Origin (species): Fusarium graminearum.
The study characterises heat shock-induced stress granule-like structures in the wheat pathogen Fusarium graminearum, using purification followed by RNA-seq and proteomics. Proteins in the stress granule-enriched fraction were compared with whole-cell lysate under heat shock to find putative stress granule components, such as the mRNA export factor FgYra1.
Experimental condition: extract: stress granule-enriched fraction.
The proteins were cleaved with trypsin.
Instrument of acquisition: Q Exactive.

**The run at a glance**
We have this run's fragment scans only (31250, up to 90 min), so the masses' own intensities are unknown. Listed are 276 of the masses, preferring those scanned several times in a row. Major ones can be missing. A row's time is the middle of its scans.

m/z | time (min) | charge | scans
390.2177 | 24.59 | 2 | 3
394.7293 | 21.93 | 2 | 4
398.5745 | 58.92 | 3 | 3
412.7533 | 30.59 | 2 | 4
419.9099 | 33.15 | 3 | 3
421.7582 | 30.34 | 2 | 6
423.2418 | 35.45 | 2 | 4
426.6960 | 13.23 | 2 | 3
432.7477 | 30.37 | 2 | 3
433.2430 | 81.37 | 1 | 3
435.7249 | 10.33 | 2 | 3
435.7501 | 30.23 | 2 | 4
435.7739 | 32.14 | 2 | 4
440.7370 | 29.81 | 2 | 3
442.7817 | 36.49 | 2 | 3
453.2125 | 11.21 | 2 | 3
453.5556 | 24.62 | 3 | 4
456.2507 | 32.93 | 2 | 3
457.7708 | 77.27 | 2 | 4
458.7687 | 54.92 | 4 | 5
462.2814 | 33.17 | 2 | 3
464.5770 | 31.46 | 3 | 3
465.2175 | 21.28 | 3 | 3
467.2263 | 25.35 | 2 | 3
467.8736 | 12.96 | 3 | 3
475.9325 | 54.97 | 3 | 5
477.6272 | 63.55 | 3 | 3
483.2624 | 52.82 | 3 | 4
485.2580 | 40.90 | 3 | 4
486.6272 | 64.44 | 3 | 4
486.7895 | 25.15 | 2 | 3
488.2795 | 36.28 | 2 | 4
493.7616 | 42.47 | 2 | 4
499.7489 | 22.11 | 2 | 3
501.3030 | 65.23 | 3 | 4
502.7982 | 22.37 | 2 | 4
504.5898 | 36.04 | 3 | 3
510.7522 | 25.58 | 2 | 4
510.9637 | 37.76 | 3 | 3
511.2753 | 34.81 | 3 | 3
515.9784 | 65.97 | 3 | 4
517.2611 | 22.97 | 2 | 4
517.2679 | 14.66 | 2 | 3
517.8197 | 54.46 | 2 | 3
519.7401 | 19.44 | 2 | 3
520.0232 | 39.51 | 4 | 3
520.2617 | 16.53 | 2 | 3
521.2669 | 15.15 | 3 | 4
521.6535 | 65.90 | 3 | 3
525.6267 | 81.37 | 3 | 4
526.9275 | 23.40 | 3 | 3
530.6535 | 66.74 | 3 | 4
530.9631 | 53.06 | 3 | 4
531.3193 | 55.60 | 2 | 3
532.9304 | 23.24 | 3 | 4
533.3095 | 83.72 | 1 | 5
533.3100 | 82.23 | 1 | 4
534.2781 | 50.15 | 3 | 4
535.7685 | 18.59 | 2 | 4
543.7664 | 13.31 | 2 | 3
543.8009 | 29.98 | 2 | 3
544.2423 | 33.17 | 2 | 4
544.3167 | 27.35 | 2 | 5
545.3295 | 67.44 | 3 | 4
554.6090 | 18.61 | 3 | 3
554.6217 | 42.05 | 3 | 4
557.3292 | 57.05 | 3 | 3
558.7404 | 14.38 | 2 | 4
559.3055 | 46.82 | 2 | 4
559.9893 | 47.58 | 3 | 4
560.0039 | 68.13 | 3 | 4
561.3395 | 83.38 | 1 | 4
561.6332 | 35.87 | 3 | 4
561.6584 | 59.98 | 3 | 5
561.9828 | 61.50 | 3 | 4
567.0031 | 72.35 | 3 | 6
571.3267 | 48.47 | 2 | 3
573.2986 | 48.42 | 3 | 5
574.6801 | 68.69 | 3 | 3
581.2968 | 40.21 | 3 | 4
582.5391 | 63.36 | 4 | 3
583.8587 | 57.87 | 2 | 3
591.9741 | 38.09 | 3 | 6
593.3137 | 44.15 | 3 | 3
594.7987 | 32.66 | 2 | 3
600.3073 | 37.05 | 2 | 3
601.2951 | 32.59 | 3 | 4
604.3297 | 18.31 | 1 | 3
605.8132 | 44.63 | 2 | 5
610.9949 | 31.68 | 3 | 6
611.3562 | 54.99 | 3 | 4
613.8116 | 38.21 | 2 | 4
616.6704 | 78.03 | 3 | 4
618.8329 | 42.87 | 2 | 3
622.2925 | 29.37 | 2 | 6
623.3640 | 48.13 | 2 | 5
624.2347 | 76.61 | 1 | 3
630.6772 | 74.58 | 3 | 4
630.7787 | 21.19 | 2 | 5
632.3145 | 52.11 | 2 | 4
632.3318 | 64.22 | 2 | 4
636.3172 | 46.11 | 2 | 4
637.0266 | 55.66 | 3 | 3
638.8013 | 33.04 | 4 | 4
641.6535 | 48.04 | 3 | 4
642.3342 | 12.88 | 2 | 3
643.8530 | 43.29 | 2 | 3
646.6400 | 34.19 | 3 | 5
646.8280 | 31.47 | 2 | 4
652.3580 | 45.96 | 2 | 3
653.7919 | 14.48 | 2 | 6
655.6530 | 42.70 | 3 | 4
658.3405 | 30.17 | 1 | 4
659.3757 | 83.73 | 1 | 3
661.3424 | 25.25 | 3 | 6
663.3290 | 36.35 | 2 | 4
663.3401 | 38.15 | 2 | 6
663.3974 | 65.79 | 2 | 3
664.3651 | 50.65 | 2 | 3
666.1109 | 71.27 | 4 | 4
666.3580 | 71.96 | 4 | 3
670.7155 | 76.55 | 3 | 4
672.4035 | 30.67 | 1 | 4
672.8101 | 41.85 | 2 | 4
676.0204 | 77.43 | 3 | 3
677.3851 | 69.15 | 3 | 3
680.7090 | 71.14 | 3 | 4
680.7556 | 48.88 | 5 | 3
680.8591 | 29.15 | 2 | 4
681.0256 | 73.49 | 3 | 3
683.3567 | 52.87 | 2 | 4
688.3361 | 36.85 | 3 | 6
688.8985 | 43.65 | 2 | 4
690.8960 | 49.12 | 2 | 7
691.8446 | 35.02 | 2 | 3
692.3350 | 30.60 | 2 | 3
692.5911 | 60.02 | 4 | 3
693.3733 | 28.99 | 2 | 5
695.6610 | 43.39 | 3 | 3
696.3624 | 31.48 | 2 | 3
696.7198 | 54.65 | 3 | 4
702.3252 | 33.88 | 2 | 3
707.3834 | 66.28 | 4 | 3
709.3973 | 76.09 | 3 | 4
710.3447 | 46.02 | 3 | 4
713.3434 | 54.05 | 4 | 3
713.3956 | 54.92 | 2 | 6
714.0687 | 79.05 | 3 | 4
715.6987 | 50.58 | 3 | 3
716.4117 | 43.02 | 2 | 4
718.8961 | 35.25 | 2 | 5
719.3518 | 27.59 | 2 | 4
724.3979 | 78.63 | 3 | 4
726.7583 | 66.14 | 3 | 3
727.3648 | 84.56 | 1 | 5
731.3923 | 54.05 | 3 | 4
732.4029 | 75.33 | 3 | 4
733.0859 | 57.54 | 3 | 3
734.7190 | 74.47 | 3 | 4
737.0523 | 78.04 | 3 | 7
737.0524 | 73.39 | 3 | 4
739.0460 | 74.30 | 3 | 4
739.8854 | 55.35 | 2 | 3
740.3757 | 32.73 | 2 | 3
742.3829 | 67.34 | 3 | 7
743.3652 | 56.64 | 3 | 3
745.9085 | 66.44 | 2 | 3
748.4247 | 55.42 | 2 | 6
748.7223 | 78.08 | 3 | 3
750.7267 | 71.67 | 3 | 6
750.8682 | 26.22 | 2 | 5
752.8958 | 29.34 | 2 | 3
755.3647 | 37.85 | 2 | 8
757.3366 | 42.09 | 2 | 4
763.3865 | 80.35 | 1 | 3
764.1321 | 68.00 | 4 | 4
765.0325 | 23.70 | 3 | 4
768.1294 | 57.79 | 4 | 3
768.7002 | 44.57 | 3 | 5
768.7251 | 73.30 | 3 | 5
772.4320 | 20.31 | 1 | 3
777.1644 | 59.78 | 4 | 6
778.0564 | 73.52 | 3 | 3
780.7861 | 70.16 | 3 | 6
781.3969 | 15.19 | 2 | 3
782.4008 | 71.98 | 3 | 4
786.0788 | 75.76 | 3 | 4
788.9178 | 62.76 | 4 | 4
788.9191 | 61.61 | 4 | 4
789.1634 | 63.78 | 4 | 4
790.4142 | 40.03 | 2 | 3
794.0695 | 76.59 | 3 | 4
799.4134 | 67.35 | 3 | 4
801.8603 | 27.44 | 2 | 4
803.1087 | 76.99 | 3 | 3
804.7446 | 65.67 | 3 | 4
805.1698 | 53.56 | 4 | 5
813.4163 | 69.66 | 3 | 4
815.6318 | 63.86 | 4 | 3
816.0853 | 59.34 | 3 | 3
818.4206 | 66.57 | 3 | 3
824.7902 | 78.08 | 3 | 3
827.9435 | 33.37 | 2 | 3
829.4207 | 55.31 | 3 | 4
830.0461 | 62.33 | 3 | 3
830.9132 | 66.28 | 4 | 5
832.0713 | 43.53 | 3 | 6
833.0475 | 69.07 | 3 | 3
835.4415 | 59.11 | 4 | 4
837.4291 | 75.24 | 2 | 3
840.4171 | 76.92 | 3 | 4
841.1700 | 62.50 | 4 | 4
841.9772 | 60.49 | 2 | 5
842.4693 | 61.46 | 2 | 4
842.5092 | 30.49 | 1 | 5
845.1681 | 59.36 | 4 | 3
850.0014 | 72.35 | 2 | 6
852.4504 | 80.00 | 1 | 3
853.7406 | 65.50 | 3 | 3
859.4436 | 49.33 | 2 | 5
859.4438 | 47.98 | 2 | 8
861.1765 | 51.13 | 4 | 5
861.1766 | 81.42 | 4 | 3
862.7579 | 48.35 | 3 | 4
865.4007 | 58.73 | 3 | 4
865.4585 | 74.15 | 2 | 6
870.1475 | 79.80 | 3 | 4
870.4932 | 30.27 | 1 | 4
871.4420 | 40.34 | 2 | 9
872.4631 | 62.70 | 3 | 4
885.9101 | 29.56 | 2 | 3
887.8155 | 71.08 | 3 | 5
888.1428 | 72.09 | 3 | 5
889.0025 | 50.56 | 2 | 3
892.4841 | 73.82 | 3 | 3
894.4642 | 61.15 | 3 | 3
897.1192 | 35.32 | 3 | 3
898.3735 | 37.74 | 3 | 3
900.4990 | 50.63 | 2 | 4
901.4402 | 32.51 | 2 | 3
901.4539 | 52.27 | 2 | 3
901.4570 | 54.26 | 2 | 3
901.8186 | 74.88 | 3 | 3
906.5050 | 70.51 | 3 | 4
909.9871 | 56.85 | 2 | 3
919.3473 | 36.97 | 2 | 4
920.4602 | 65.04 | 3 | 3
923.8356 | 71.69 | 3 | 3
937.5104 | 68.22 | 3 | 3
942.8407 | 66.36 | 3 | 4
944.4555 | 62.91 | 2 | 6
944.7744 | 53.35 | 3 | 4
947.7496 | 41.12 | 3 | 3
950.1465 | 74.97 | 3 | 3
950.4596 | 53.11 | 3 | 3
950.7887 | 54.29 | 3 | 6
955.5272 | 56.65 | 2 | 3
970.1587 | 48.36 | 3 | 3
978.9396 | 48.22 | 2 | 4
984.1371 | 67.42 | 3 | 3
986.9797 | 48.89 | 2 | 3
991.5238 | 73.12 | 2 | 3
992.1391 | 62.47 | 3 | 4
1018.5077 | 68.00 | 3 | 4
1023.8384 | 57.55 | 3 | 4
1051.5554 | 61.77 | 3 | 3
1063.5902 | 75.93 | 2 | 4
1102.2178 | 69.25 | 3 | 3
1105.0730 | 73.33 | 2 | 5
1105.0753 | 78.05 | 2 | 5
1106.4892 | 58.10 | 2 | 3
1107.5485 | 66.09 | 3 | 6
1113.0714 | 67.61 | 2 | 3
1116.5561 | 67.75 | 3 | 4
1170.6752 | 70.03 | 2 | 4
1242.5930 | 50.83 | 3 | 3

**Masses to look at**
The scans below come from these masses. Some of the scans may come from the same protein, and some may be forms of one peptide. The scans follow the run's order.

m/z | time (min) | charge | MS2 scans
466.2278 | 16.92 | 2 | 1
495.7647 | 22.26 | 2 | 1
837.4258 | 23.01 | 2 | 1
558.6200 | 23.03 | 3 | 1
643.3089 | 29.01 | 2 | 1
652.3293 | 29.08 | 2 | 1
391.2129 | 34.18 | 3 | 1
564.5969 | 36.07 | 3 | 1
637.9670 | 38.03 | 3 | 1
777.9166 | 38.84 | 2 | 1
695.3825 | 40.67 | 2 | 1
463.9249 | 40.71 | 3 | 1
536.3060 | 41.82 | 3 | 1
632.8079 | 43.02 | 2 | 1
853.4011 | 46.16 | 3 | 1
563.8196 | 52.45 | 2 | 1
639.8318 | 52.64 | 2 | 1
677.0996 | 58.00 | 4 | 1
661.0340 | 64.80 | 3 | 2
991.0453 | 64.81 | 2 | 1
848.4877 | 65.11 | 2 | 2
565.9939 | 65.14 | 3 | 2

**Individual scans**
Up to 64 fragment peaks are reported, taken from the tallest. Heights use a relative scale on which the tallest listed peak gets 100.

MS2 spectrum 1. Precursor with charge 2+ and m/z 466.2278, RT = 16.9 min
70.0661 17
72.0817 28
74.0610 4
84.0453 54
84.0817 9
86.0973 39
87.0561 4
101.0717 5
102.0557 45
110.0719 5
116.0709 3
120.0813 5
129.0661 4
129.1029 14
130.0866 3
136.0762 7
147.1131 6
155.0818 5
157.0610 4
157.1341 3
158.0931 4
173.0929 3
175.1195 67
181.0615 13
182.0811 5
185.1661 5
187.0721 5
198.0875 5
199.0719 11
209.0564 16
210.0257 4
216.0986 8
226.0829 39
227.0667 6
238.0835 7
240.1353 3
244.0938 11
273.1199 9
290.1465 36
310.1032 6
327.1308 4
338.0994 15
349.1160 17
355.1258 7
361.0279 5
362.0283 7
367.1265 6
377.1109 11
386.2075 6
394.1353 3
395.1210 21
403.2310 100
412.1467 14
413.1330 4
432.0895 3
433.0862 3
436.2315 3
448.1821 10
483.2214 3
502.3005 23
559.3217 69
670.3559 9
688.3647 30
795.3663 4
Candidate peptides:
1. ENEGVIDR (confidence 99%)
Marked peaks: 175.1195 [y1], 290.1465 [y2], 403.2310 [y3], 502.3005 [y4], 559.3217 [y5], 688.3647 [y6], 244.0938 [b2], 158.0931 [y1-NH3], 273.1199 [y2-NH3], 386.2075 [y3-NH3], 670.3559 [y6-H2O], 226.0829 [b2-H2O], 227.0667 [b2-NH3], 355.1258 [b3-H2O], 412.1467 [b4-H2O], 413.1330 [b4-NH3], 102.0557 [a1], 216.0986 [a2], 187.0721 [int(EG)], 72.0817 [immonium V], 84.0453 [immonium E-H2O], 86.0973 [immonium L/I], 87.0561 [immonium N]

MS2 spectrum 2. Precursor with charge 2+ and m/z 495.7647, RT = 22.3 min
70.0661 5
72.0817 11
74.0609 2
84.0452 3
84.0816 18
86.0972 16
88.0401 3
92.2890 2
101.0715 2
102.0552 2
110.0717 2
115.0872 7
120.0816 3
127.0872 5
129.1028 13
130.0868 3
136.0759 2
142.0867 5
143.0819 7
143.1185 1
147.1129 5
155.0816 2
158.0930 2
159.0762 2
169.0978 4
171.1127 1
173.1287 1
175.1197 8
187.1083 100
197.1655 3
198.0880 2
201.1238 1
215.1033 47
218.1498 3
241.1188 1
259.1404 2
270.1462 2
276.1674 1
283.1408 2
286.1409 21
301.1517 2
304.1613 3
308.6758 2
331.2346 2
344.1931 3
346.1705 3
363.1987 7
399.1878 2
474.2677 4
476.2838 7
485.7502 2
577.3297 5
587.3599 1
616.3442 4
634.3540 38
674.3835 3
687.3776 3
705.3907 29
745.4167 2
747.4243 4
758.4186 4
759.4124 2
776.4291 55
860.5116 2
Candidate peptides:
1. DVAAGTLSTR (confidence 99%)
Marked peaks: 175.1197 [y1], 276.1674 [y2], 363.1987 [y3], 476.2838 [y4], 577.3297 [y5], 634.3540 [y6], 705.3907 [y7], 776.4291 [y8], 215.1033 [b2], 286.1409 [b3], 158.0930 [y1-NH3], 259.1404 [y2-NH3], 346.1705 [y3-NH3], 616.3442 [y6-H2O], 308.6758 [y6-H2O²⁺], 687.3776 [y7-H2O], 344.1931 [y7-H2O²⁺], 758.4186 [y8-H2O], 88.0401 [a1], 187.1083 [a2], 115.0872 [int(AA-CO)], 143.0819 [int(AA)], 143.1185 [int(VA-CO)], 159.0762 [int(GT)], 171.1127 [int(VA)], 173.1287 [int(LS-CO)], 201.1238 [int(LS)], 301.1517 [int(AAGT)], 72.0817 [immonium V], 74.0609 [immonium T], 86.0972 [immonium L/I]

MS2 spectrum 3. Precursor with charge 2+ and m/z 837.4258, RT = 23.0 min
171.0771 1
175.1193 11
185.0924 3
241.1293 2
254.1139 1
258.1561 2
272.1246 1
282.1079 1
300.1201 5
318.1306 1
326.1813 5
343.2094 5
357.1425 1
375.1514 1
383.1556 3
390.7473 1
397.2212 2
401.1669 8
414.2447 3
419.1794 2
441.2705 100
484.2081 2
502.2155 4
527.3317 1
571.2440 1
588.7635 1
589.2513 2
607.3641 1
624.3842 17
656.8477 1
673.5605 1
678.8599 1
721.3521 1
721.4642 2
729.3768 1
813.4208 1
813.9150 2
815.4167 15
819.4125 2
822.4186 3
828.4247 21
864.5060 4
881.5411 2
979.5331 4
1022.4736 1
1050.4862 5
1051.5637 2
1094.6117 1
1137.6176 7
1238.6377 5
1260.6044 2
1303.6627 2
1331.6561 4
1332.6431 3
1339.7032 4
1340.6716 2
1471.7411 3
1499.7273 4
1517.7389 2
Candidate peptides:
1. (+42.01)-SSTTTSADTRPIAPAR (confidence 99%)
Marked peaks: 175.1193 [y1], 343.2094 [y3], 414.2447 [y4], 527.3317 [y5], 624.3842 [y6], 881.5411 [y8], 441.2705 [y8²⁺], 678.8599 [y13²⁺], 729.3768 [y14²⁺], 318.1306 [b3], 419.1794 [b4], 1050.4862 [b10], 1260.6044 [b12], 1331.6561 [b13], 1499.7273 [b15], 326.1813 [y3-NH3], 397.2212 [y4-NH3], 607.3641 [y6-NH3], 864.5060 [y8-NH3], 979.5331 [y9-NH3], 1137.6176 [y11-NH3], 1238.6377 [y12-NH3], 1339.7032 [y13-NH3], 300.1201 [b3-H2O], 401.1669 [b4-H2O], 502.2155 [b5-H2O], 589.2513 [b6-H2O], 1022.4736 [a10], 1471.7411 [a15], 828.4247 [prec-H2O²⁺], 258.1561 [int(TR)], 375.1514 [int(TSAD)]

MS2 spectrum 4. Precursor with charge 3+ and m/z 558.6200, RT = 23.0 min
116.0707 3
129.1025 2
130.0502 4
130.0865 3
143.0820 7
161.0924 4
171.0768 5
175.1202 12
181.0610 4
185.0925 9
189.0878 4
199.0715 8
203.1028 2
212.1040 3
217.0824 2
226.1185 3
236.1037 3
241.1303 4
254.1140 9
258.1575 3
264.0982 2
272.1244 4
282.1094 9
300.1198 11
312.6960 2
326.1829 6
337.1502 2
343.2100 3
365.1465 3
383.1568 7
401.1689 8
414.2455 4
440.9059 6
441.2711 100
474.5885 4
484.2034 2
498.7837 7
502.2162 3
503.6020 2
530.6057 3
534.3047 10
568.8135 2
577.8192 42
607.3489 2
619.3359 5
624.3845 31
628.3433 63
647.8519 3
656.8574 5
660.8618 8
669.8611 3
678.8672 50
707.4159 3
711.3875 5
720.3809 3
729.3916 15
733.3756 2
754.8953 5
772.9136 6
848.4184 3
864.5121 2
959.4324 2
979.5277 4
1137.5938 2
Same neutral mass as scan 3, in a different charge state and at about the same time. Shared peaks include that scan's y1, y3, y4, y6, y8²⁺, y13²⁺ and y14²⁺.
Candidate peptides:
1. (+42.01)-SSTTTSADTRPIAPAR (confidence 99%)
Marked peaks: 175.1202 [y1], 343.2100 [y3], 414.2455 [y4], 624.3845 [y6], 312.6960 [y6²⁺], 441.2711 [y8²⁺], 498.7837 [y9²⁺], 534.3047 [y10²⁺], 577.8192 [y11²⁺], 628.3433 [y12²⁺], 678.8672 [y13²⁺], 729.3916 [y14²⁺], 772.9136 [y15²⁺], 130.0502 [b1], 217.0824 [b2], 326.1829 [y3-NH3], 864.5121 [y8-NH3], 979.5277 [y9-NH3], 568.8135 [y11-H2O²⁺], 619.3359 [y12-H2O²⁺], 669.8611 [y13-H2O²⁺], 720.3809 [y14-H2O²⁺], 199.0715 [b2-H2O], 300.1198 [b3-H2O], 401.1689 [b4-H2O], 502.2162 [b5-H2O], 189.0878 [a2], 185.0925 [int(TT-H2O)], 203.1028 [int(TT)], 258.1575 [int(TR)]

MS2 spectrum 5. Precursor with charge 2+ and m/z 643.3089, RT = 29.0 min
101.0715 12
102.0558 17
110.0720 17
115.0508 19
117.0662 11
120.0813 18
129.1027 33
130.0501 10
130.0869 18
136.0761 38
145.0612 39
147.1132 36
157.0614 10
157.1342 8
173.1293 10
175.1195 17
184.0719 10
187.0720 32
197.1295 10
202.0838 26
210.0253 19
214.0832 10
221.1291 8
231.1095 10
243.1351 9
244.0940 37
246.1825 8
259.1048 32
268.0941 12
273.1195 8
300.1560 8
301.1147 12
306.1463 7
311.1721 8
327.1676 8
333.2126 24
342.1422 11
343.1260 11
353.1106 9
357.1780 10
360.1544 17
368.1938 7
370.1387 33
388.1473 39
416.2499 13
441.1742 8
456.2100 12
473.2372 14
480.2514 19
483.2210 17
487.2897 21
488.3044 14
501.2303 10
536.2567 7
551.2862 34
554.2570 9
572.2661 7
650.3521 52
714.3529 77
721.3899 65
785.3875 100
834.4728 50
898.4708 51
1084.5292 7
Candidate peptides:
1. SGGGELAYAM(+15.99)SVK (confidence 99%)
Marked peaks: 147.1132 [y1], 246.1825 [y2], 333.2126 [y3], 480.2514 [y4], 551.2862 [y5], 714.3529 [y6], 785.3875 [y7], 898.4708 [y8], 1084.5292 [y10], 145.0612 [b2], 202.0838 [b3], 259.1048 [b4], 388.1473 [b5], 501.2303 [b6], 572.2661 [b7], 129.1027 [y1-H2O], 130.0869 [y1-NH3], 416.2499 [y4-CH4SO], 487.2897 [y5-CH4SO], 650.3521 [y6-CH4SO], 721.3899 [y7-CH4SO], 834.4728 [y8-CH4SO], 184.0719 [b3-H2O], 370.1387 [b5-H2O], 483.2210 [b6-H2O], 554.2570 [b7-H2O], 117.0662 [a2], 231.1095 [a4], 360.1544 [a5], 473.2372 [a6], 115.0508 [int(GG)], 187.0720 [int(GE)], 243.1351 [int(EL)], 244.0940 [int(GGE)], 300.1560 [int(GEL)], 301.1147 [int(GGGE)], 306.1463 [int(AYA)], 357.1780 [int(GGEL)], 102.0558 [immonium E], 136.0761 [immonium Y]

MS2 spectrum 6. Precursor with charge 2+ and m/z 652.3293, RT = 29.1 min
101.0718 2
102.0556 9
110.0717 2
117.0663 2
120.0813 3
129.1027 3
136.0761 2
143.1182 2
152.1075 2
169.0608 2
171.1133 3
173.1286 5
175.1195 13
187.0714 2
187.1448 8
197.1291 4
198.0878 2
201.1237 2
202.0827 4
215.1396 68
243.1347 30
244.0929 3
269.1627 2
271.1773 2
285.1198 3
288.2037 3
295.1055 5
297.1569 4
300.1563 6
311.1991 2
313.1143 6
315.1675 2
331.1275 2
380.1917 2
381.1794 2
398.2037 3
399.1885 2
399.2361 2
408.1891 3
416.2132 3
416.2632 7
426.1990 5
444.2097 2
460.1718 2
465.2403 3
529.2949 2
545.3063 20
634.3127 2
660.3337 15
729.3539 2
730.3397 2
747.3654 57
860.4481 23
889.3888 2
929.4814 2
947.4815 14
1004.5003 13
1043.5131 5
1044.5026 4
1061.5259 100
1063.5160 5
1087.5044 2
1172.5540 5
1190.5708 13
Candidate peptides:
1. LEGGSLSDEQLR (confidence 99%)
Marked peaks: 175.1195 [y1], 288.2037 [y2], 416.2632 [y3], 545.3063 [y4], 660.3337 [y5], 747.3654 [y6], 860.4481 [y7], 947.4815 [y8], 1004.5003 [y9], 1061.5259 [y10], 1190.5708 [y11], 243.1347 [b2], 300.1563 [b3], 444.2097 [b5], 271.1773 [y2-NH3], 399.2361 [y3-NH3], 729.3539 [y6-H2O], 730.3397 [y6-NH3], 465.2403 [y8-H2O²⁺], 1043.5131 [y10-H2O], 1044.5026 [y10-NH3], 1172.5540 [y11-H2O], 426.1990 [b5-H2O], 215.1396 [a2], 416.2132 [a5], 169.0608 [int(EG-H2O)], 173.1286 [int(SL-CO)], 187.0714 [int(EG)], 201.1237 [int(SL)], 202.0827 [int(GGS)], 244.0929 [int(EGG)], 315.1675 [int(GGSL)], 331.1275 [int(EGGS)], 460.1718 [int(SDEQ)], 101.0718 [immonium Q], 102.0556 [immonium E]

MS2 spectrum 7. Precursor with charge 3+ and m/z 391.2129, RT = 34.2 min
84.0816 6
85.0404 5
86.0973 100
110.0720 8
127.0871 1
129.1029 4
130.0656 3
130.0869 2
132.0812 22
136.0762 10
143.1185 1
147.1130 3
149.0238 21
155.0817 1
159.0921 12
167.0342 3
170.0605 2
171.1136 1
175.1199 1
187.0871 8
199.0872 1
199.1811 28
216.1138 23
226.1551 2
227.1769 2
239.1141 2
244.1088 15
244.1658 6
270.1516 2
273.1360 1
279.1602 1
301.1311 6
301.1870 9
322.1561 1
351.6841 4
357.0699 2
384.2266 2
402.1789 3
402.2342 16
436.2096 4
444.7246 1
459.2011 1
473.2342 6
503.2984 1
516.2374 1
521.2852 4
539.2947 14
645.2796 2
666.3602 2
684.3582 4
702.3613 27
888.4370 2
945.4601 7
Candidate peptides:
1. LIGWYHTGPK (confidence 99%)
Marked peaks: 147.1130 [y1], 244.1658 [y2], 301.1870 [y3], 402.2342 [y4], 539.2947 [y5], 270.1516 [y5²⁺], 702.3613 [y6], 351.6841 [y6²⁺], 888.4370 [y7], 444.7246 [y7²⁺], 945.4601 [y8], 473.2342 [y8²⁺], 227.1769 [b2], 129.1029 [y1-H2O], 130.0869 [y1-NH3], 226.1551 [y2-H2O], 384.2266 [y4-H2O], 521.2852 [y5-H2O], 436.2096 [y7-NH3²⁺], 199.1811 [a2], 127.0871 [int(GP-CO)], 143.1185 [int(IG-CO)], 155.0817 [int(GP)], 171.1136 [int(IG)], 216.1138 [int(GW-CO)], 239.1141 [int(HT)], 244.1088 [int(GW)], 273.1360 [int(YH-CO)], 301.1311 [int(YH)], 402.1789 [int(YHT)], 459.2011 [int(YHTG)], 84.0816 [immonium K-NH3], 86.0973 [immonium L/I], 110.0720 [immonium H], 136.0762 [immonium Y], 159.0921 [immonium W]

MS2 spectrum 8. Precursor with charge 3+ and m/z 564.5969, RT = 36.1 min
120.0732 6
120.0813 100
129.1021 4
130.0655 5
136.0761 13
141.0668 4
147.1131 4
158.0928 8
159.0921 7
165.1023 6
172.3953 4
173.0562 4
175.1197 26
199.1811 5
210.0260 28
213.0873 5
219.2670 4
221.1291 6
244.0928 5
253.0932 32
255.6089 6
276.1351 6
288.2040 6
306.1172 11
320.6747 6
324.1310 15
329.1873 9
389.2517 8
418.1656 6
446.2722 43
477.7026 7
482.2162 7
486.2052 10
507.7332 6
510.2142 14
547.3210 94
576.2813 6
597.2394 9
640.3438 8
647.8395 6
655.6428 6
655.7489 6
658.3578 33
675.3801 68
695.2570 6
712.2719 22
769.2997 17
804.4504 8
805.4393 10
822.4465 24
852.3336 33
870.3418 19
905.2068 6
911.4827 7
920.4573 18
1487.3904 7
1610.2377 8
Candidate peptides:
1. HDAWSDGTFQTGTIR (confidence 99%)
Marked peaks: 175.1197 [y1], 288.2040 [y2], 389.2517 [y3], 446.2722 [y4], 547.3210 [y5], 675.3801 [y6], 822.4465 [y7], 253.0932 [b2], 324.1310 [b3], 510.2142 [b4], 255.6089 [b4²⁺], 597.2394 [b5], 712.2719 [b6], 769.2997 [b7], 870.3418 [b8], 158.0928 [y1-NH3], 658.3578 [y6-NH3], 329.1873 [y6-H2O²⁺], 306.1172 [b3-H2O], 852.3336 [b8-H2O], 482.2162 [a4], 173.0562 [int(DG)], 276.1351 [int(FQ)], 120.0813 [immonium F], 159.0921 [immonium W]

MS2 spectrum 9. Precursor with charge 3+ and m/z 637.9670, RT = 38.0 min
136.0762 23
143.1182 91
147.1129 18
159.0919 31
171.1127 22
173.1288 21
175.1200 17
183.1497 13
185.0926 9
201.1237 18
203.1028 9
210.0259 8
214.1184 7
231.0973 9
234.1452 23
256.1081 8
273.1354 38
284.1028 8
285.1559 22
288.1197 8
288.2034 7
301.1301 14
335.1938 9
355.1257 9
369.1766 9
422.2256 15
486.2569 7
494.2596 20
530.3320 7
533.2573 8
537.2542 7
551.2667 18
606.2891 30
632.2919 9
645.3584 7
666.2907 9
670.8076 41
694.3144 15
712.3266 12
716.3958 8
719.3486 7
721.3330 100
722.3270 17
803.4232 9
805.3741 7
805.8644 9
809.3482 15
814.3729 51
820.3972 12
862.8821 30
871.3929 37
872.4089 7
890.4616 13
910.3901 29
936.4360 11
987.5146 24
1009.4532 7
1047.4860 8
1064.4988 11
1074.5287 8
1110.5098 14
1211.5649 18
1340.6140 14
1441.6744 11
Candidate peptides:
1. GLNWTEFQNRDESTSK (confidence 99%)
Marked peaks: 147.1129 [y1], 234.1452 [y2], 335.1938 [y3], 422.2256 [y4], 551.2667 [y5], 666.2907 [y6], 936.4360 [y8], 1064.4988 [y9], 1211.5649 [y10], 606.2891 [y10²⁺], 1340.6140 [y11], 670.8076 [y11²⁺], 721.3330 [y12²⁺], 814.3729 [y13²⁺], 871.3929 [y14²⁺], 171.1127 [b2], 285.1559 [b3], 203.1028 [y4-NH3²⁺], 533.2573 [y5-H2O], 805.3741 [y7-NH3], 712.3266 [y12-H2O²⁺], 805.8644 [y13-NH3²⁺], 862.8821 [y14-NH3²⁺], 143.1182 [a2], 632.2919 [prec-NH3³⁺], 231.0973 [int(TE)], 273.1354 [int(NW-CO)], 301.1301 [int(NW)]

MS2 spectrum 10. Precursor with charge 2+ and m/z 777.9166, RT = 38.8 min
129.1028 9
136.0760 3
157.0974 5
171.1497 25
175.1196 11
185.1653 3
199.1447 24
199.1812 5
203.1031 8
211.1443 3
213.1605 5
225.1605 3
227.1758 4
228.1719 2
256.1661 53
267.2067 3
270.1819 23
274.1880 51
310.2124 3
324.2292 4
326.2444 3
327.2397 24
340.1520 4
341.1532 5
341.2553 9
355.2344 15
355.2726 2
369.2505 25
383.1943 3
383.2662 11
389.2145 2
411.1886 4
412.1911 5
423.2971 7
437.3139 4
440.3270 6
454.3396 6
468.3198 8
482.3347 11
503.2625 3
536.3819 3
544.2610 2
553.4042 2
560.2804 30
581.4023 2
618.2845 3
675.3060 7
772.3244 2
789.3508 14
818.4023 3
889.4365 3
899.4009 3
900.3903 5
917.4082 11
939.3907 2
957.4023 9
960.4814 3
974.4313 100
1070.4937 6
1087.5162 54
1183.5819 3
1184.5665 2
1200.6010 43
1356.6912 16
Candidate peptides:
1. VVGVLLGQNDGNDVR (confidence 99%)
Marked peaks: 175.1196 [y1], 274.1880 [y2], 389.2145 [y3], 503.2625 [y4], 560.2804 [y5], 675.3060 [y6], 789.3508 [y7], 917.4082 [y8], 974.4313 [y9], 1087.5162 [y10], 544.2610 [y10²⁺], 1200.6010 [y11], 1356.6912 [y13], 199.1447 [b2], 256.1661 [b3], 355.2344 [b4], 468.3198 [b5], 581.4023 [b6], 772.3244 [y7-NH3], 899.4009 [y8-H2O], 900.3903 [y8-NH3], 957.4023 [y9-NH3], 1070.4937 [y10-NH3], 1183.5819 [y11-NH3], 171.1497 [a2], 228.1719 [a3], 327.2397 [a4], 440.3270 [a5], 129.1028 [int(VG-CO)], 157.0974 [int(VG)], 185.1653 [int(VL-CO)], 199.1812 [int(LL-CO)], 213.1605 [int(VL)], 227.1758 [int(LL)], 270.1819 [int(GVL)], 326.2444 [int(VLL)], 369.2505 [int(VGVL)], 383.2662 [int(GVLL)]

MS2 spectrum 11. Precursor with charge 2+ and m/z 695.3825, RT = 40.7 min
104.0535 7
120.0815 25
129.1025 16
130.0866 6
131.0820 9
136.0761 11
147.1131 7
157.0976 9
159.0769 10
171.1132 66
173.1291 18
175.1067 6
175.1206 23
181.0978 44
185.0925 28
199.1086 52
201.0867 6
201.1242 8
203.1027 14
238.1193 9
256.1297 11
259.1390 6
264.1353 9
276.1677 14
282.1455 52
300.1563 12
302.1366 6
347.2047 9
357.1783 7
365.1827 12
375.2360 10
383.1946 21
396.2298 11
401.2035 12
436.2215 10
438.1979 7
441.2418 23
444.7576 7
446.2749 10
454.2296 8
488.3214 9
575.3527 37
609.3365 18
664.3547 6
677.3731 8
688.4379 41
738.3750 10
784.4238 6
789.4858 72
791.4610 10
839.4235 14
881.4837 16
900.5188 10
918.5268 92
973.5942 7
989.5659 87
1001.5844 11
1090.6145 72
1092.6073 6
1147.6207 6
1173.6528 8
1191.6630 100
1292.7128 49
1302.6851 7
Candidate peptides:
1. PTTTAETLSLVTR (confidence 99%)
Marked peaks: 175.1206 [y1], 276.1677 [y2], 375.2360 [y3], 488.3214 [y4], 575.3527 [y5], 688.4379 [y6], 789.4858 [y7], 918.5268 [y8], 989.5659 [y9], 1090.6145 [y10], 1191.6630 [y11], 1292.7128 [y12], 199.1086 [b2], 300.1563 [b3], 401.2035 [b4], 259.1390 [y2-NH3], 900.5188 [y8-H2O], 1173.6528 [y11-H2O], 181.0978 [b2-H2O], 282.1455 [b3-H2O], 383.1946 [b4-H2O], 454.2296 [b5-H2O], 171.1132 [a2], 173.1291 [int(LS-CO)], 175.1067 [int(TT-CO)], 185.0925 [int(TT-H2O)], 201.0867 [int(AE)], 201.1242 [int(LS)], 203.1027 [int(TT)], 302.1366 [int(TAE)]

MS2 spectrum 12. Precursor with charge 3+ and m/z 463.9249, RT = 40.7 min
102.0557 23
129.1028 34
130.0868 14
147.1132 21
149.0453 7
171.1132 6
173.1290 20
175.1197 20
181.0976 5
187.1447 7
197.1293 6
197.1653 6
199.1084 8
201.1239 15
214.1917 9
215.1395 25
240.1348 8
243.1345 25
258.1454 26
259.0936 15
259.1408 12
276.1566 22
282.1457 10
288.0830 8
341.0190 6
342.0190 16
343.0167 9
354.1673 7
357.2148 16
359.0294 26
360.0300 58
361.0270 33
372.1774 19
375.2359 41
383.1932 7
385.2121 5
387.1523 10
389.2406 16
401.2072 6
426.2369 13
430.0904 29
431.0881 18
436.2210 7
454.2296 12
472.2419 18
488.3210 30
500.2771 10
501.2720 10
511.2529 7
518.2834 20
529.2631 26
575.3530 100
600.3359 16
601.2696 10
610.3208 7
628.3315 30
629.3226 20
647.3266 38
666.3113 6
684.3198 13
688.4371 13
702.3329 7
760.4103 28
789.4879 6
Same neutral mass as scan 11, at another charge and at about the same time. The peaks in common include that scan's b2, b4, y1, y3, y4, y5, y6 and y7.
Candidate peptides:
1. PTTTAETLSLVTR (confidence 99%)
Marked peaks: 175.1197 [y1], 375.2359 [y3], 488.3210 [y4], 575.3530 [y5], 688.4371 [y6], 789.4879 [y7], 199.1084 [b2], 401.2072 [b4], 472.2419 [b5], 702.3329 [b7], 259.1408 [y2-NH3], 181.0976 [b2-H2O], 282.1457 [b3-H2O], 383.1932 [b4-H2O], 454.2296 [b5-H2O], 684.3198 [b7-H2O], 171.1132 [a2], 102.0557 [immonium E]

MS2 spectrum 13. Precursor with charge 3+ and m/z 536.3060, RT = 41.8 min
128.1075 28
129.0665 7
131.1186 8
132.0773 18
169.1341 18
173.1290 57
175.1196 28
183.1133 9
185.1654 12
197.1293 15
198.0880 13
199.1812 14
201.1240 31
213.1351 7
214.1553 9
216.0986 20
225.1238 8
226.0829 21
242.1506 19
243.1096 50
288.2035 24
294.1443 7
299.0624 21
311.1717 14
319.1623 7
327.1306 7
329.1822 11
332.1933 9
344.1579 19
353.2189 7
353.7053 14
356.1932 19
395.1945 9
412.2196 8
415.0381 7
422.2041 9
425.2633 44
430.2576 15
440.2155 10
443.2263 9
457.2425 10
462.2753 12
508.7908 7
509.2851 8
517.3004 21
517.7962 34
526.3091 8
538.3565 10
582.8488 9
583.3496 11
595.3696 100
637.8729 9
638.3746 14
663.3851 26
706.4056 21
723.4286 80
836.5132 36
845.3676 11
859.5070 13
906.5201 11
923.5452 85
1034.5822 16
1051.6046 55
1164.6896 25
Candidate peptides:
1. VTNQLQSLQGLHLR (confidence 98%)
Marked peaks: 175.1196 [y1], 288.2035 [y2], 425.2633 [y3], 213.1351 [y3²⁺], 595.3696 [y5], 723.4286 [y6], 836.5132 [y7], 923.5452 [y8], 462.2753 [y8²⁺], 1051.6046 [y9], 526.3091 [y9²⁺], 1164.6896 [y10], 582.8488 [y10²⁺], 201.1240 [b2], 443.2263 [b4], 706.4056 [y6-NH3], 353.7053 [y6-NH3²⁺], 906.5201 [y8-NH3], 1034.5822 [y9-NH3], 517.3004 [y9-H2O²⁺], 517.7962 [y9-NH3²⁺], 637.8729 [y11-H2O²⁺], 183.1133 [b2-H2O], 173.1290 [a2], 198.0880 [int(TN-H2O)], 214.1553 [int(QL-CO)], 216.0986 [int(TN)], 242.1506 [int(QL)], 243.1096 [int(NQ)], 311.1717 [int(LQS-H2O)], 329.1822 [int(LQS)], 344.1579 [int(TNQ)], 356.1932 [int(NQL)], 457.2425 [int(TNQL)], 583.3496 [y10²⁺ 13C]

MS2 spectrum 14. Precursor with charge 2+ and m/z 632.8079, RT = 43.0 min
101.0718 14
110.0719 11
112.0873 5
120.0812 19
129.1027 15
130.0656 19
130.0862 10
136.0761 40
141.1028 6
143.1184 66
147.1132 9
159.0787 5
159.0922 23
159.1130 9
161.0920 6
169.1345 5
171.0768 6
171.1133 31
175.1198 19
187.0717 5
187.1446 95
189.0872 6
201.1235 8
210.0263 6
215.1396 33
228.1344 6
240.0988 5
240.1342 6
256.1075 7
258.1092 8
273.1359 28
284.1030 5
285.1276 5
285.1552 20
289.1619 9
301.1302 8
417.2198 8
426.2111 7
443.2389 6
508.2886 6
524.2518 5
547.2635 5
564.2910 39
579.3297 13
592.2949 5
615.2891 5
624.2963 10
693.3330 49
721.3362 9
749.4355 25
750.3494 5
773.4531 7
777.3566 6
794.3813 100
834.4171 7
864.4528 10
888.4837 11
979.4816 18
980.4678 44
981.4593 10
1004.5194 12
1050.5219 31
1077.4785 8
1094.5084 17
Compared with scan 9, this peptide measures about 647.28 Da lighter. Shared peaks include scan 9's b2 and b3. Moved by the same mass: scan 9's y8 to 289.1619 (y2 here), y9 to 417.2198 (y3 here), y10 to 564.2910 (y4 here), y11 to 693.3330 (y5 here).
Candidate peptides:
1. GLNWTEFQNR (confidence 99%)
Marked peaks: 175.1198 [y1], 289.1619 [y2], 417.2198 [y3], 564.2910 [y4], 693.3330 [y5], 794.3813 [y6], 980.4678 [y7], 1094.5084 [y8], 171.1133 [b2], 285.1552 [b3], 547.2635 [y4-NH3], 777.3566 [y6-NH3], 1077.4785 [y8-NH3], 143.1184 [a2], 624.2963 [prec-NH3²⁺], 228.1344 [int(LN)], 273.1359 [int(NW-CO)], 301.1302 [int(NW)], 101.0718 [immonium Q], 112.0873 [immonium R-NH3], 120.0812 [immonium F], 159.0922 [immonium W]

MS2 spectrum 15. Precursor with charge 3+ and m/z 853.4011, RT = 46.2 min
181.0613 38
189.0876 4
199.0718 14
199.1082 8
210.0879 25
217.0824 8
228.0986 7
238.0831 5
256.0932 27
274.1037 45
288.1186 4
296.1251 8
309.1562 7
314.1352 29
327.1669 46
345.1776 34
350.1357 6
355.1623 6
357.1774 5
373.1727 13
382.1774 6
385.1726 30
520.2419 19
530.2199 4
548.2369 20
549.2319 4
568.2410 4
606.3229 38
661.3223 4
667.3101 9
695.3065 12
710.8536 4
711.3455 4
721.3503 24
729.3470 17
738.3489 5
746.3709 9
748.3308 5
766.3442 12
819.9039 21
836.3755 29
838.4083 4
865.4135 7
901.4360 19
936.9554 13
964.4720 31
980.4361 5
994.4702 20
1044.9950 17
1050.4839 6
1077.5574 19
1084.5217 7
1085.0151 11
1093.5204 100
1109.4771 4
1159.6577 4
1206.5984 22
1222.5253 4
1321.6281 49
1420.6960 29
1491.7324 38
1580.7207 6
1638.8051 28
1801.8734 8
Candidate peptides:
1. ESGVPTDAYFAVDEIKDDGTTTAR (confidence 99%)
Marked peaks: 606.3229 [y6], 721.3503 [y7], 836.3755 [y8], 964.4720 [y9], 1077.5574 [y10], 1206.5984 [y11], 1321.6281 [y12], 661.3223 [y12²⁺], 1420.6960 [y13], 710.8536 [y13²⁺], 1491.7324 [y14], 746.3709 [y14²⁺], 1638.8051 [y15], 819.9039 [y15²⁺], 1801.8734 [y16], 901.4360 [y16²⁺], 936.9554 [y17²⁺], 994.4702 [y18²⁺], 1044.9950 [y19²⁺], 1093.5204 [y20²⁺], 217.0824 [b2], 274.1037 [b3], 373.1727 [b4], 1084.5217 [y20-H2O²⁺], 1085.0151 [y20-NH3²⁺], 199.0718 [b2-H2O], 256.0932 [b3-H2O], 355.1623 [b4-H2O], 189.0876 [a2], 345.1776 [a4], 199.1082 [int(PT)], 288.1186 [int(TDA)], 296.1251 [int(PTD-H2O)], 314.1352 [int(PTD)], 350.1357 [int(DAY)], 382.1774 [int(AYF)], 385.1726 [int(PTDA)], 548.2369 [int(PTDAY)], 695.3065 [int(PTDAYF)]

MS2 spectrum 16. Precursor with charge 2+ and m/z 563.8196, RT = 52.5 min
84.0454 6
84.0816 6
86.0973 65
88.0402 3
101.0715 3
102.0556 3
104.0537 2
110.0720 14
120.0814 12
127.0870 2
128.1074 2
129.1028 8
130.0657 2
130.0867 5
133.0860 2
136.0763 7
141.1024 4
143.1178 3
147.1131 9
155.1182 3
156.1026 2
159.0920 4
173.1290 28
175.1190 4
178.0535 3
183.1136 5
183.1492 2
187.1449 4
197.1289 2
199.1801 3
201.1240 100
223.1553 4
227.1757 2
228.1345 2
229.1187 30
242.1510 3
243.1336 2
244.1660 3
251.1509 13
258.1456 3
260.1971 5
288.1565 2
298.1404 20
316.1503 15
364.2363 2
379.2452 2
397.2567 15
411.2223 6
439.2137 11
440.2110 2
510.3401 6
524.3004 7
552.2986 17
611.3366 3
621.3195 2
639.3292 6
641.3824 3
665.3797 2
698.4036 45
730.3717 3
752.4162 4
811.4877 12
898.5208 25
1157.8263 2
Candidate peptides:
1. DLSIGMLHLK (confidence 99%)
Marked peaks: 147.1131 [y1], 260.1971 [y2], 397.2567 [y3], 510.3401 [y4], 641.3824 [y5], 698.4036 [y6], 811.4877 [y7], 898.5208 [y8], 229.1187 [b2], 316.1503 [b3], 129.1028 [y1-H2O], 130.0867 [y1-NH3], 379.2452 [y3-H2O], 298.1404 [b3-H2O], 411.2223 [b4-H2O], 88.0402 [a1], 201.1240 [a2], 288.1565 [a3], 223.1553 [int(LH-CO)], 251.1509 [int(LH)], 258.1456 [int(SIG)], 364.2363 [int(LHL)], 439.2137 [int(GMLH)], 84.0816 [immonium K-NH3], 86.0973 [immonium L/I], 104.0537 [immonium M], 110.0720 [immonium H]

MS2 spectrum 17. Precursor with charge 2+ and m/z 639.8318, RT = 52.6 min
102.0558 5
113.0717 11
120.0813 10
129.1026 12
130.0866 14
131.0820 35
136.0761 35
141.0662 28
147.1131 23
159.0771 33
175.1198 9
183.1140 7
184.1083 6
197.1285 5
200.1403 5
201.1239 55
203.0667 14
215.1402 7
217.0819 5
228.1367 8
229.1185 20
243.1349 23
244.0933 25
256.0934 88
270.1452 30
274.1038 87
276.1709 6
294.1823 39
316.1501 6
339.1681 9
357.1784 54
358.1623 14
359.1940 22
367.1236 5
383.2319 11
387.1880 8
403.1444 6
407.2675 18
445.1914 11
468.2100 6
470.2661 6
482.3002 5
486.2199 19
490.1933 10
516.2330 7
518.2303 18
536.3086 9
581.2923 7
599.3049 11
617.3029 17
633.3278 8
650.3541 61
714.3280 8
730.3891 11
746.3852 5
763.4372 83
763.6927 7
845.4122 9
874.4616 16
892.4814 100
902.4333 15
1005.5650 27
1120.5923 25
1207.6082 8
Candidate peptides:
1. ASDLEINELFK (confidence 99%)
Marked peaks: 147.1131 [y1], 294.1823 [y2], 407.2675 [y3], 536.3086 [y4], 650.3541 [y5], 763.4372 [y6], 892.4814 [y7], 1005.5650 [y8], 1120.5923 [y9], 159.0771 [b2], 274.1038 [b3], 387.1880 [b4], 516.2330 [b5], 129.1026 [y1-H2O], 130.0866 [y1-NH3], 276.1709 [y2-H2O], 633.3278 [y5-NH3], 874.4616 [y7-H2O], 141.0662 [b2-H2O], 256.0934 [b3-H2O], 131.0820 [a2], 359.1940 [a4], 200.1403 [int(IN-CO)], 201.1239 [int(DL-CO)], 203.0667 [int(SD)], 215.1402 [int(LE-CO)], 228.1367 [int(IN)], 229.1185 [int(DL)], 243.1349 [int(LE)], 244.0933 [int(NE)], 316.1501 [int(SDL)], 339.1681 [int(EIN-H2O)], 357.1784 [int(EIN)], 358.1623 [int(DLE)], 445.1914 [int(SDLE)], 470.2661 [int(LEIN)], 486.2199 [int(EINE)], 102.0558 [immonium E], 120.0813 [immonium F]

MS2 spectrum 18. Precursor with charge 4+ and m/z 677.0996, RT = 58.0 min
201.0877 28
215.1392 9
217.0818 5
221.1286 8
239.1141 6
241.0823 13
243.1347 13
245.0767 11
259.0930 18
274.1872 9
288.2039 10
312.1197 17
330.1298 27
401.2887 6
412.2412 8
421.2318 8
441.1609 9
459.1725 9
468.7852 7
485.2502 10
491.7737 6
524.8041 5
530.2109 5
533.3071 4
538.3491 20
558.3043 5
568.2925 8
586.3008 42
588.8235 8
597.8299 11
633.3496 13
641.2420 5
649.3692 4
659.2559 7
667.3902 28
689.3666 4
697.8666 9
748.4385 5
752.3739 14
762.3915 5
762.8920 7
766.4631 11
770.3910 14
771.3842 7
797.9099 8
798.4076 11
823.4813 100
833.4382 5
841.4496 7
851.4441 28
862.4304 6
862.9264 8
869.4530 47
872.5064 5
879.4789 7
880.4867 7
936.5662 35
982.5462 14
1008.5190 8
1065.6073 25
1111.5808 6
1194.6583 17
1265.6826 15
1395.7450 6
Candidate peptides:
1. TFVHTPSVIEAEEAEEIGVEHLLR (confidence 99%)
Marked peaks: 288.2039 [y2], 401.2887 [y3], 538.3491 [y4], 667.3902 [y5], 766.4631 [y6], 823.4813 [y7], 412.2412 [y7²⁺], 936.5662 [y8], 468.7852 [y8²⁺], 1065.6073 [y9], 533.3071 [y9²⁺], 1194.6583 [y10], 597.8299 [y10²⁺], 1265.6826 [y11], 633.3496 [y11²⁺], 697.8666 [y12²⁺], 762.3915 [y13²⁺], 797.9099 [y14²⁺], 862.4304 [y15²⁺], 485.2502 [b4], 586.3008 [b5], 770.3910 [b7], 869.4530 [b8], 982.5462 [b9], 491.7737 [b9²⁺], 1111.5808 [b10], 588.8235 [y10-H2O²⁺], 568.2925 [b5-H2O], 752.3739 [b7-H2O], 851.4441 [b8-H2O], 221.1286 [a2], 558.3043 [a5], 201.0877 [int(EA)], 215.1392 [int(IE-CO)], 239.1141 [int(HT)], 241.0823 [int(EE-H2O)], 243.1347 [int(IE)], 259.0930 [int(EE)], 312.1197 [int(EAE-H2O)], 330.1298 [int(EAE)], 459.1725 [int(EAEE)], 762.8920 [y13²⁺ 13C], 798.4076 [y14²⁺ 13C], 862.9264 [y15²⁺ 13C]

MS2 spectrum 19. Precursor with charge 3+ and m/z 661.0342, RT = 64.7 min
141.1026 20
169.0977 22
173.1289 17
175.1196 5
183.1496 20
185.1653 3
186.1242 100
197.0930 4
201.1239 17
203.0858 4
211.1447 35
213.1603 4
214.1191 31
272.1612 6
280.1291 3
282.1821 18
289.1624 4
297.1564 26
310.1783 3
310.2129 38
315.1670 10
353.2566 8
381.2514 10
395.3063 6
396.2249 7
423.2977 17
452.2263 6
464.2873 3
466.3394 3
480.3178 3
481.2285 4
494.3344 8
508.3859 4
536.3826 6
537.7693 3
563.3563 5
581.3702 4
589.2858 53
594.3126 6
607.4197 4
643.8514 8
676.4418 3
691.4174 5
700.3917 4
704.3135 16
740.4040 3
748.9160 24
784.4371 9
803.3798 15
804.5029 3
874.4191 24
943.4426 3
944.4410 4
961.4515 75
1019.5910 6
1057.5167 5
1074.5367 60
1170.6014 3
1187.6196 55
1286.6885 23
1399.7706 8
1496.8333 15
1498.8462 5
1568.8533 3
Candidate peptides:
1. NVTVAPLVLLSAVDHYNR (confidence 99%)
Marked peaks: 175.1196 [y1], 289.1624 [y2], 452.2263 [y3], 589.2858 [y4], 704.3135 [y5], 803.3798 [y6], 874.4191 [y7], 961.4515 [y8], 481.2285 [y8²⁺], 1074.5367 [y9], 537.7693 [y9²⁺], 1187.6196 [y10], 594.3126 [y10²⁺], 1286.6885 [y11], 643.8514 [y11²⁺], 1399.7706 [y12], 700.3917 [y12²⁺], 1496.8333 [y13], 748.9160 [y13²⁺], 784.4371 [y14²⁺], 214.1191 [b2], 315.1670 [b3], 943.4426 [y8-H2O], 1057.5167 [y9-NH3], 1170.6014 [y10-NH3], 740.4040 [y13-NH3²⁺], 197.0930 [b2-NH3], 297.1564 [b3-H2O], 396.2249 [b4-H2O], 186.1242 [a2], 141.1026 [int(AP-CO)], 169.0977 [int(AP)], 173.1289 [int(VT-CO)], 183.1496 [int(PL-CO)], 185.1653 [int(LV-CO)], 201.1239 [int(VT)], 211.1447 [int(PL)], 213.1603 [int(LV)], 272.1612 [int(TVA)], 282.1821 [int(APL)], 310.2129 [int(PLV)], 381.2514 [int(VAPL)], 423.2977 [int(PLVL)], 536.3826 [int(PLVLL)]

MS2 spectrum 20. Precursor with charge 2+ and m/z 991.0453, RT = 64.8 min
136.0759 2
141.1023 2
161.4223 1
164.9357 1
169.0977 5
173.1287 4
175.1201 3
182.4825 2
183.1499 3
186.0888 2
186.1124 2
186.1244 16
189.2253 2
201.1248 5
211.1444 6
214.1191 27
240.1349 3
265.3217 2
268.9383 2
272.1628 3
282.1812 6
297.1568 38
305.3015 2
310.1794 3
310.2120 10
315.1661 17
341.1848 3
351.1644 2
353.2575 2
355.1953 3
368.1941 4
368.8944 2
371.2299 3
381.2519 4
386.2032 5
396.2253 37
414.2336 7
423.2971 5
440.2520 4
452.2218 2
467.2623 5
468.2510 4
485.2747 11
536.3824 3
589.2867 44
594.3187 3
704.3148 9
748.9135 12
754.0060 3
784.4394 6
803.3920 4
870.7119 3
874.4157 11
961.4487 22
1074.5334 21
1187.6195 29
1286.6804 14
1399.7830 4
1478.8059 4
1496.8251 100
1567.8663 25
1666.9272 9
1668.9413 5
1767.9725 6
Same neutral mass as scan 19, at another charge and at about the same time. The peaks in common include scan 19's y9, y10, y10²⁺, y11, y12, y13, y13²⁺ and y14²⁺.
Candidate peptides:
1. NVTVAPLVLLSAVDHYNR (confidence 99%)
Marked peaks: 175.1201 [y1], 452.2218 [y3], 589.2867 [y4], 704.3148 [y5], 803.3920 [y6], 874.4157 [y7], 961.4487 [y8], 1074.5334 [y9], 1187.6195 [y10], 594.3187 [y10²⁺], 1286.6804 [y11], 1399.7830 [y12], 1496.8251 [y13], 748.9135 [y13²⁺], 1567.8663 [y14], 784.4394 [y14²⁺], 1666.9272 [y15], 1767.9725 [y16], 214.1191 [b2], 315.1661 [b3], 414.2336 [b4], 485.2747 [b5], 1478.8059 [y13-H2O], 297.1568 [b3-H2O], 396.2253 [b4-H2O], 467.2623 [b5-H2O], 468.2510 [b5-NH3], 186.1244 [a2], 141.1023 [int(AP-CO)], 169.0977 [int(AP)], 173.1287 [int(VT-CO)], 183.1499 [int(PL-CO)], 201.1248 [int(VT)], 211.1444 [int(PL)], 272.1628 [int(TVA)], 282.1812 [int(APL)], 310.2120 [int(PLV)], 371.2299 [int(VTVA)], 381.2519 [int(VAPL)], 423.2971 [int(PLVL)], 536.3824 [int(PLVLL)], 136.0759 [immonium Y]

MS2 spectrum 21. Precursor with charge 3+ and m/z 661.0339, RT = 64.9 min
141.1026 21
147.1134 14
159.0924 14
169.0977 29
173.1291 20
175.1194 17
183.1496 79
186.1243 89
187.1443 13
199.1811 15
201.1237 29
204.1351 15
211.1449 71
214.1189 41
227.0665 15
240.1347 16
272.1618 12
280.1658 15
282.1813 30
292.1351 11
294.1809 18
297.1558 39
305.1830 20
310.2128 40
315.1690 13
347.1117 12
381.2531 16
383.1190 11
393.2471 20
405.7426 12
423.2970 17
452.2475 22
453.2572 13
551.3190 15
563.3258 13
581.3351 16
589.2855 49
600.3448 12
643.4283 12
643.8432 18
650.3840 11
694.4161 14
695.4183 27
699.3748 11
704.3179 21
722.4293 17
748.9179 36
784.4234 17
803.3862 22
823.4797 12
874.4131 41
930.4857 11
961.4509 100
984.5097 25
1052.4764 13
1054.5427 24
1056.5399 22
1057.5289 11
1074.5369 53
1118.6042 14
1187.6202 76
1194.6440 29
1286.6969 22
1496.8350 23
Same precursor as scan 19 and at about the same time. The peaks in common include scan 19's y8, y9, y10, y11, y11²⁺, y13, y13²⁺ and y14²⁺.
Candidate peptides:
1. NVTVAPLVLLSAVDHYNR (confidence 99%)
Marked peaks: 175.1194 [y1], 589.2855 [y4], 704.3179 [y5], 803.3862 [y6], 874.4131 [y7], 961.4509 [y8], 1074.5369 [y9], 1187.6202 [y10], 1286.6969 [y11], 643.8432 [y11²⁺], 1496.8350 [y13], 748.9179 [y13²⁺], 784.4234 [y14²⁺], 214.1189 [b2], 315.1690 [b3], 695.4183 [b7], 1056.5399 [y9-H2O], 297.1558 [b3-H2O], 186.1243 [a2], 141.1026 [int(AP-CO)], 169.0977 [int(AP)], 173.1291 [int(VT-CO)], 183.1496 [int(PL-CO)], 201.1237 [int(VT)], 211.1449 [int(PL)], 272.1618 [int(TVA)], 282.1813 [int(APL)], 310.2128 [int(PLV)], 381.2531 [int(VAPL)], 423.2970 [int(PLVL)]

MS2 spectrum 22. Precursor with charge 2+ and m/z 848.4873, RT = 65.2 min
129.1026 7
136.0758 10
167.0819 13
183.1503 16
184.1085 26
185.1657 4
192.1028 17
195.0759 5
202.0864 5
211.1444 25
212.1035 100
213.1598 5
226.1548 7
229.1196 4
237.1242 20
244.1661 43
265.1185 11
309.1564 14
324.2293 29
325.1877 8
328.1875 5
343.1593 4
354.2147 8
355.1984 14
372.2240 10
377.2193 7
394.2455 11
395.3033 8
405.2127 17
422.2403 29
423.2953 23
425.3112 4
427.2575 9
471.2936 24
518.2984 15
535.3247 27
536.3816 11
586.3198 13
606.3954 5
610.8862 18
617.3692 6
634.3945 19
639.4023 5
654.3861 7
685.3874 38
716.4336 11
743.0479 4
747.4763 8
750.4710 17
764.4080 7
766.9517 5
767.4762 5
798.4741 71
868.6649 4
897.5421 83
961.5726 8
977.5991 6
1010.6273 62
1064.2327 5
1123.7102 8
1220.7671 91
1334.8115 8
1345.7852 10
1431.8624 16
Candidate peptides:
1. YTPNPLLVIVDVQPK (confidence 99%)
Marked peaks: 244.1661 [y2], 372.2240 [y3], 471.2936 [y4], 586.3198 [y5], 685.3874 [y6], 798.4741 [y7], 897.5421 [y8], 1010.6273 [y9], 1123.7102 [y10], 1220.7671 [y11], 610.8862 [y11²⁺], 1334.8115 [y12], 1431.8624 [y13], 716.4336 [y13²⁺], 766.9517 [y14²⁺], 265.1185 [b2], 129.1026 [y1-H2O], 226.1548 [y2-H2O], 354.2147 [y3-H2O], 355.1984 [y3-NH3], 237.1242 [a2], 183.1503 [int(PL-CO)], 184.1085 [int(PN-CO)], 185.1657 [int(LV-CO)], 211.1444 [int(PL)], 212.1035 [int(PN)], 213.1598 [int(LV)], 309.1564 [int(PNP)], 324.2293 [int(PLL)], 325.1877 [int(NPL)], 328.1875 [int(IVD)], 343.1593 [int(DVQ)], 422.2403 [int(PNPL)], 423.2953 [int(PLLV)], 425.3112 [int(LVIV)], 427.2575 [int(VIVD)], 535.3247 [int(PNPLL)], 536.3816 [int(PLLVI)], 634.3945 [int(PNPLLV)], 136.0758 [immonium Y]

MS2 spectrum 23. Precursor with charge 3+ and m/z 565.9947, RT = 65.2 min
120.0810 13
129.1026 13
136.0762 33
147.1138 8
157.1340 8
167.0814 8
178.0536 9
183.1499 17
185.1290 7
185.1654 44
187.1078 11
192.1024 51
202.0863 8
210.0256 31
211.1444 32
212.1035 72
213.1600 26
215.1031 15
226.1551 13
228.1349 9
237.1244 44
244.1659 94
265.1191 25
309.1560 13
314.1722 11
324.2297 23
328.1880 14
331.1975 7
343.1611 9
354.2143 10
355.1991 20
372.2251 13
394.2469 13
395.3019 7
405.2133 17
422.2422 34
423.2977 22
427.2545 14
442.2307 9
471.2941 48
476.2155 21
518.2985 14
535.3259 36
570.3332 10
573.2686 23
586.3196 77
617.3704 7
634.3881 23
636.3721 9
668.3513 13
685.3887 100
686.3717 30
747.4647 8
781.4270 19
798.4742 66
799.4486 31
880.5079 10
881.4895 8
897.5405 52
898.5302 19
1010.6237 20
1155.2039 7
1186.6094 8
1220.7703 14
The same neutral mass as scan 22, in a different charge state and at about the same time. Shared peaks include that scan's y3, y4, y5, y6, y7, y8, y9 and y11.
Candidate peptides:
1. YTPNPLLVIVDVQPK (confidence 99%)
Marked peaks: 147.1138 [y1], 244.1659 [y2], 372.2251 [y3], 471.2941 [y4], 586.3196 [y5], 685.3887 [y6], 798.4742 [y7], 897.5405 [y8], 1010.6237 [y9], 1220.7703 [y11], 265.1191 [b2], 476.2155 [b4], 573.2686 [b5], 129.1026 [y1-H2O], 226.1551 [y2-H2O], 354.2143 [y3-H2O], 355.1991 [y3-NH3], 781.4270 [b7-H2O], 881.4895 [b8-NH3], 237.1244 [a2], 183.1499 [int(PL-CO)], 185.1654 [int(LV-CO)], 187.1078 [int(VD-CO)], 211.1444 [int(PL)], 212.1035 [int(PN)], 213.1600 [int(LV)], 215.1031 [int(VD)], 228.1349 [int(VQ)], 309.1560 [int(PNP)], 314.1722 [int(VDV)], 324.2297 [int(PLL)], 328.1880 [int(IVD)], 343.1611 [int(DVQ)], 422.2422 [int(PNPL)], 423.2977 [int(PLLV)], 427.2545 [int(VIVD)], 442.2307 [int(VDVQ)], 535.3259 [int(PNPLL)], 136.0762 [immonium Y]

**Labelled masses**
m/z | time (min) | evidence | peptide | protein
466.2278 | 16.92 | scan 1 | ENEGVIDR | Secondary alcohol dehydrogenase (A0A2H3FEC7)
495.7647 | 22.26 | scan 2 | DVAAGTLSTR | MPN domain-containing protein (A0A2H3H4D1)
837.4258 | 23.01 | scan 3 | (+42.01)-SSTTTSADTRPIAPAR | Secondary alcohol dehydrogenase (A0A2H3FEC7)
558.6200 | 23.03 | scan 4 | (+42.01)-SSTTTSADTRPIAPAR | Secondary alcohol dehydrogenase (A0A2H3FEC7)
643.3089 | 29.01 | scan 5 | SGGGELAYAM(+15.99)SVK | MPN domain-containing protein (A0A2H3H4D1)
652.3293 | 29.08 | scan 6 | LEGGSLSDEQLR | Secondary alcohol dehydrogenase (A0A2H3FEC7)
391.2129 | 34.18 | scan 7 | LIGWYHTGPK | MPN domain-containing protein (A0A2H3H4D1)
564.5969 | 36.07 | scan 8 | HDAWSDGTFQTGTIR | Secondary alcohol dehydrogenase (A0A2H3FEC7)
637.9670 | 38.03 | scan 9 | GLNWTEFQNRDESTSK | Secondary alcohol dehydrogenase (A0A2H3FEC7)
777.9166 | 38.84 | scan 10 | VVGVLLGQNDGNDVR | MPN domain-containing protein (A0A2H3H4D1)
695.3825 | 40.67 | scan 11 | PTTTAETLSLVTR | MPN domain-containing protein (A0A2H3H4D1)
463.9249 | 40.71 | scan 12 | PTTTAETLSLVTR | MPN domain-containing protein (A0A2H3H4D1)
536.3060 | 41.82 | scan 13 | VTNQLQSLQGLHLR | MPN domain-containing protein (A0A2H3H4D1)
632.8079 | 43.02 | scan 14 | GLNWTEFQNR | Secondary alcohol dehydrogenase (A0A2H3FEC7)
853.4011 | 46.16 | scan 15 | ESGVPTDAYFAVDEIKDDGTTTAR | MPN domain-containing protein (A0A2H3H4D1)
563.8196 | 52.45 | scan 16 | DLSIGMLHLK | Secondary alcohol dehydrogenase (A0A2H3FEC7)
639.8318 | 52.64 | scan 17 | ASDLEINELFK | MPN domain-containing protein (A0A2H3H4D1)
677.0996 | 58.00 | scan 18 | TFVHTPSVIEAEEAEEIGVEHLLR | MPN domain-containing protein (A0A2H3H4D1)
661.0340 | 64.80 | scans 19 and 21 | NVTVAPLVLLSAVDHYNR | MPN domain-containing protein (A0A2H3H4D1)
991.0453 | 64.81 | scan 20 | NVTVAPLVLLSAVDHYNR | MPN domain-containing protein (A0A2H3H4D1)
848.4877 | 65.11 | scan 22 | YTPNPLLVIVDVQPK | MPN domain-containing protein (A0A2H3H4D1)
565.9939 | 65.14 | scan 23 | YTPNPLLVIVDVQPK | MPN domain-containing protein (A0A2H3H4D1)

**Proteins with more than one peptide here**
- Scans 1, 3, 4, 6, 8, 9, 14 and 16: 7 peptides of Secondary alcohol dehydrogenase (FUG_LOCUS431839, A0A2H3FEC7, Gibberella zeae). These scans cover residues 2-17, 24-33, 79-86, 102-117, 146-160 and 173-184 of its 205 residues.
- Scans 2, 5, 7, 10, 11, 12, 13, 15, 17, 18, 19, 20, 21, 22 and 23: 11 peptides of MPN domain-containing protein (FUG_LOCUS296858, A0A2H3H4D1, Gibberella zeae). These scans cover residues 2-32, 42-56, 98-107, 110-120, 122-184, 188-211 and 256-268 of its 344 residues.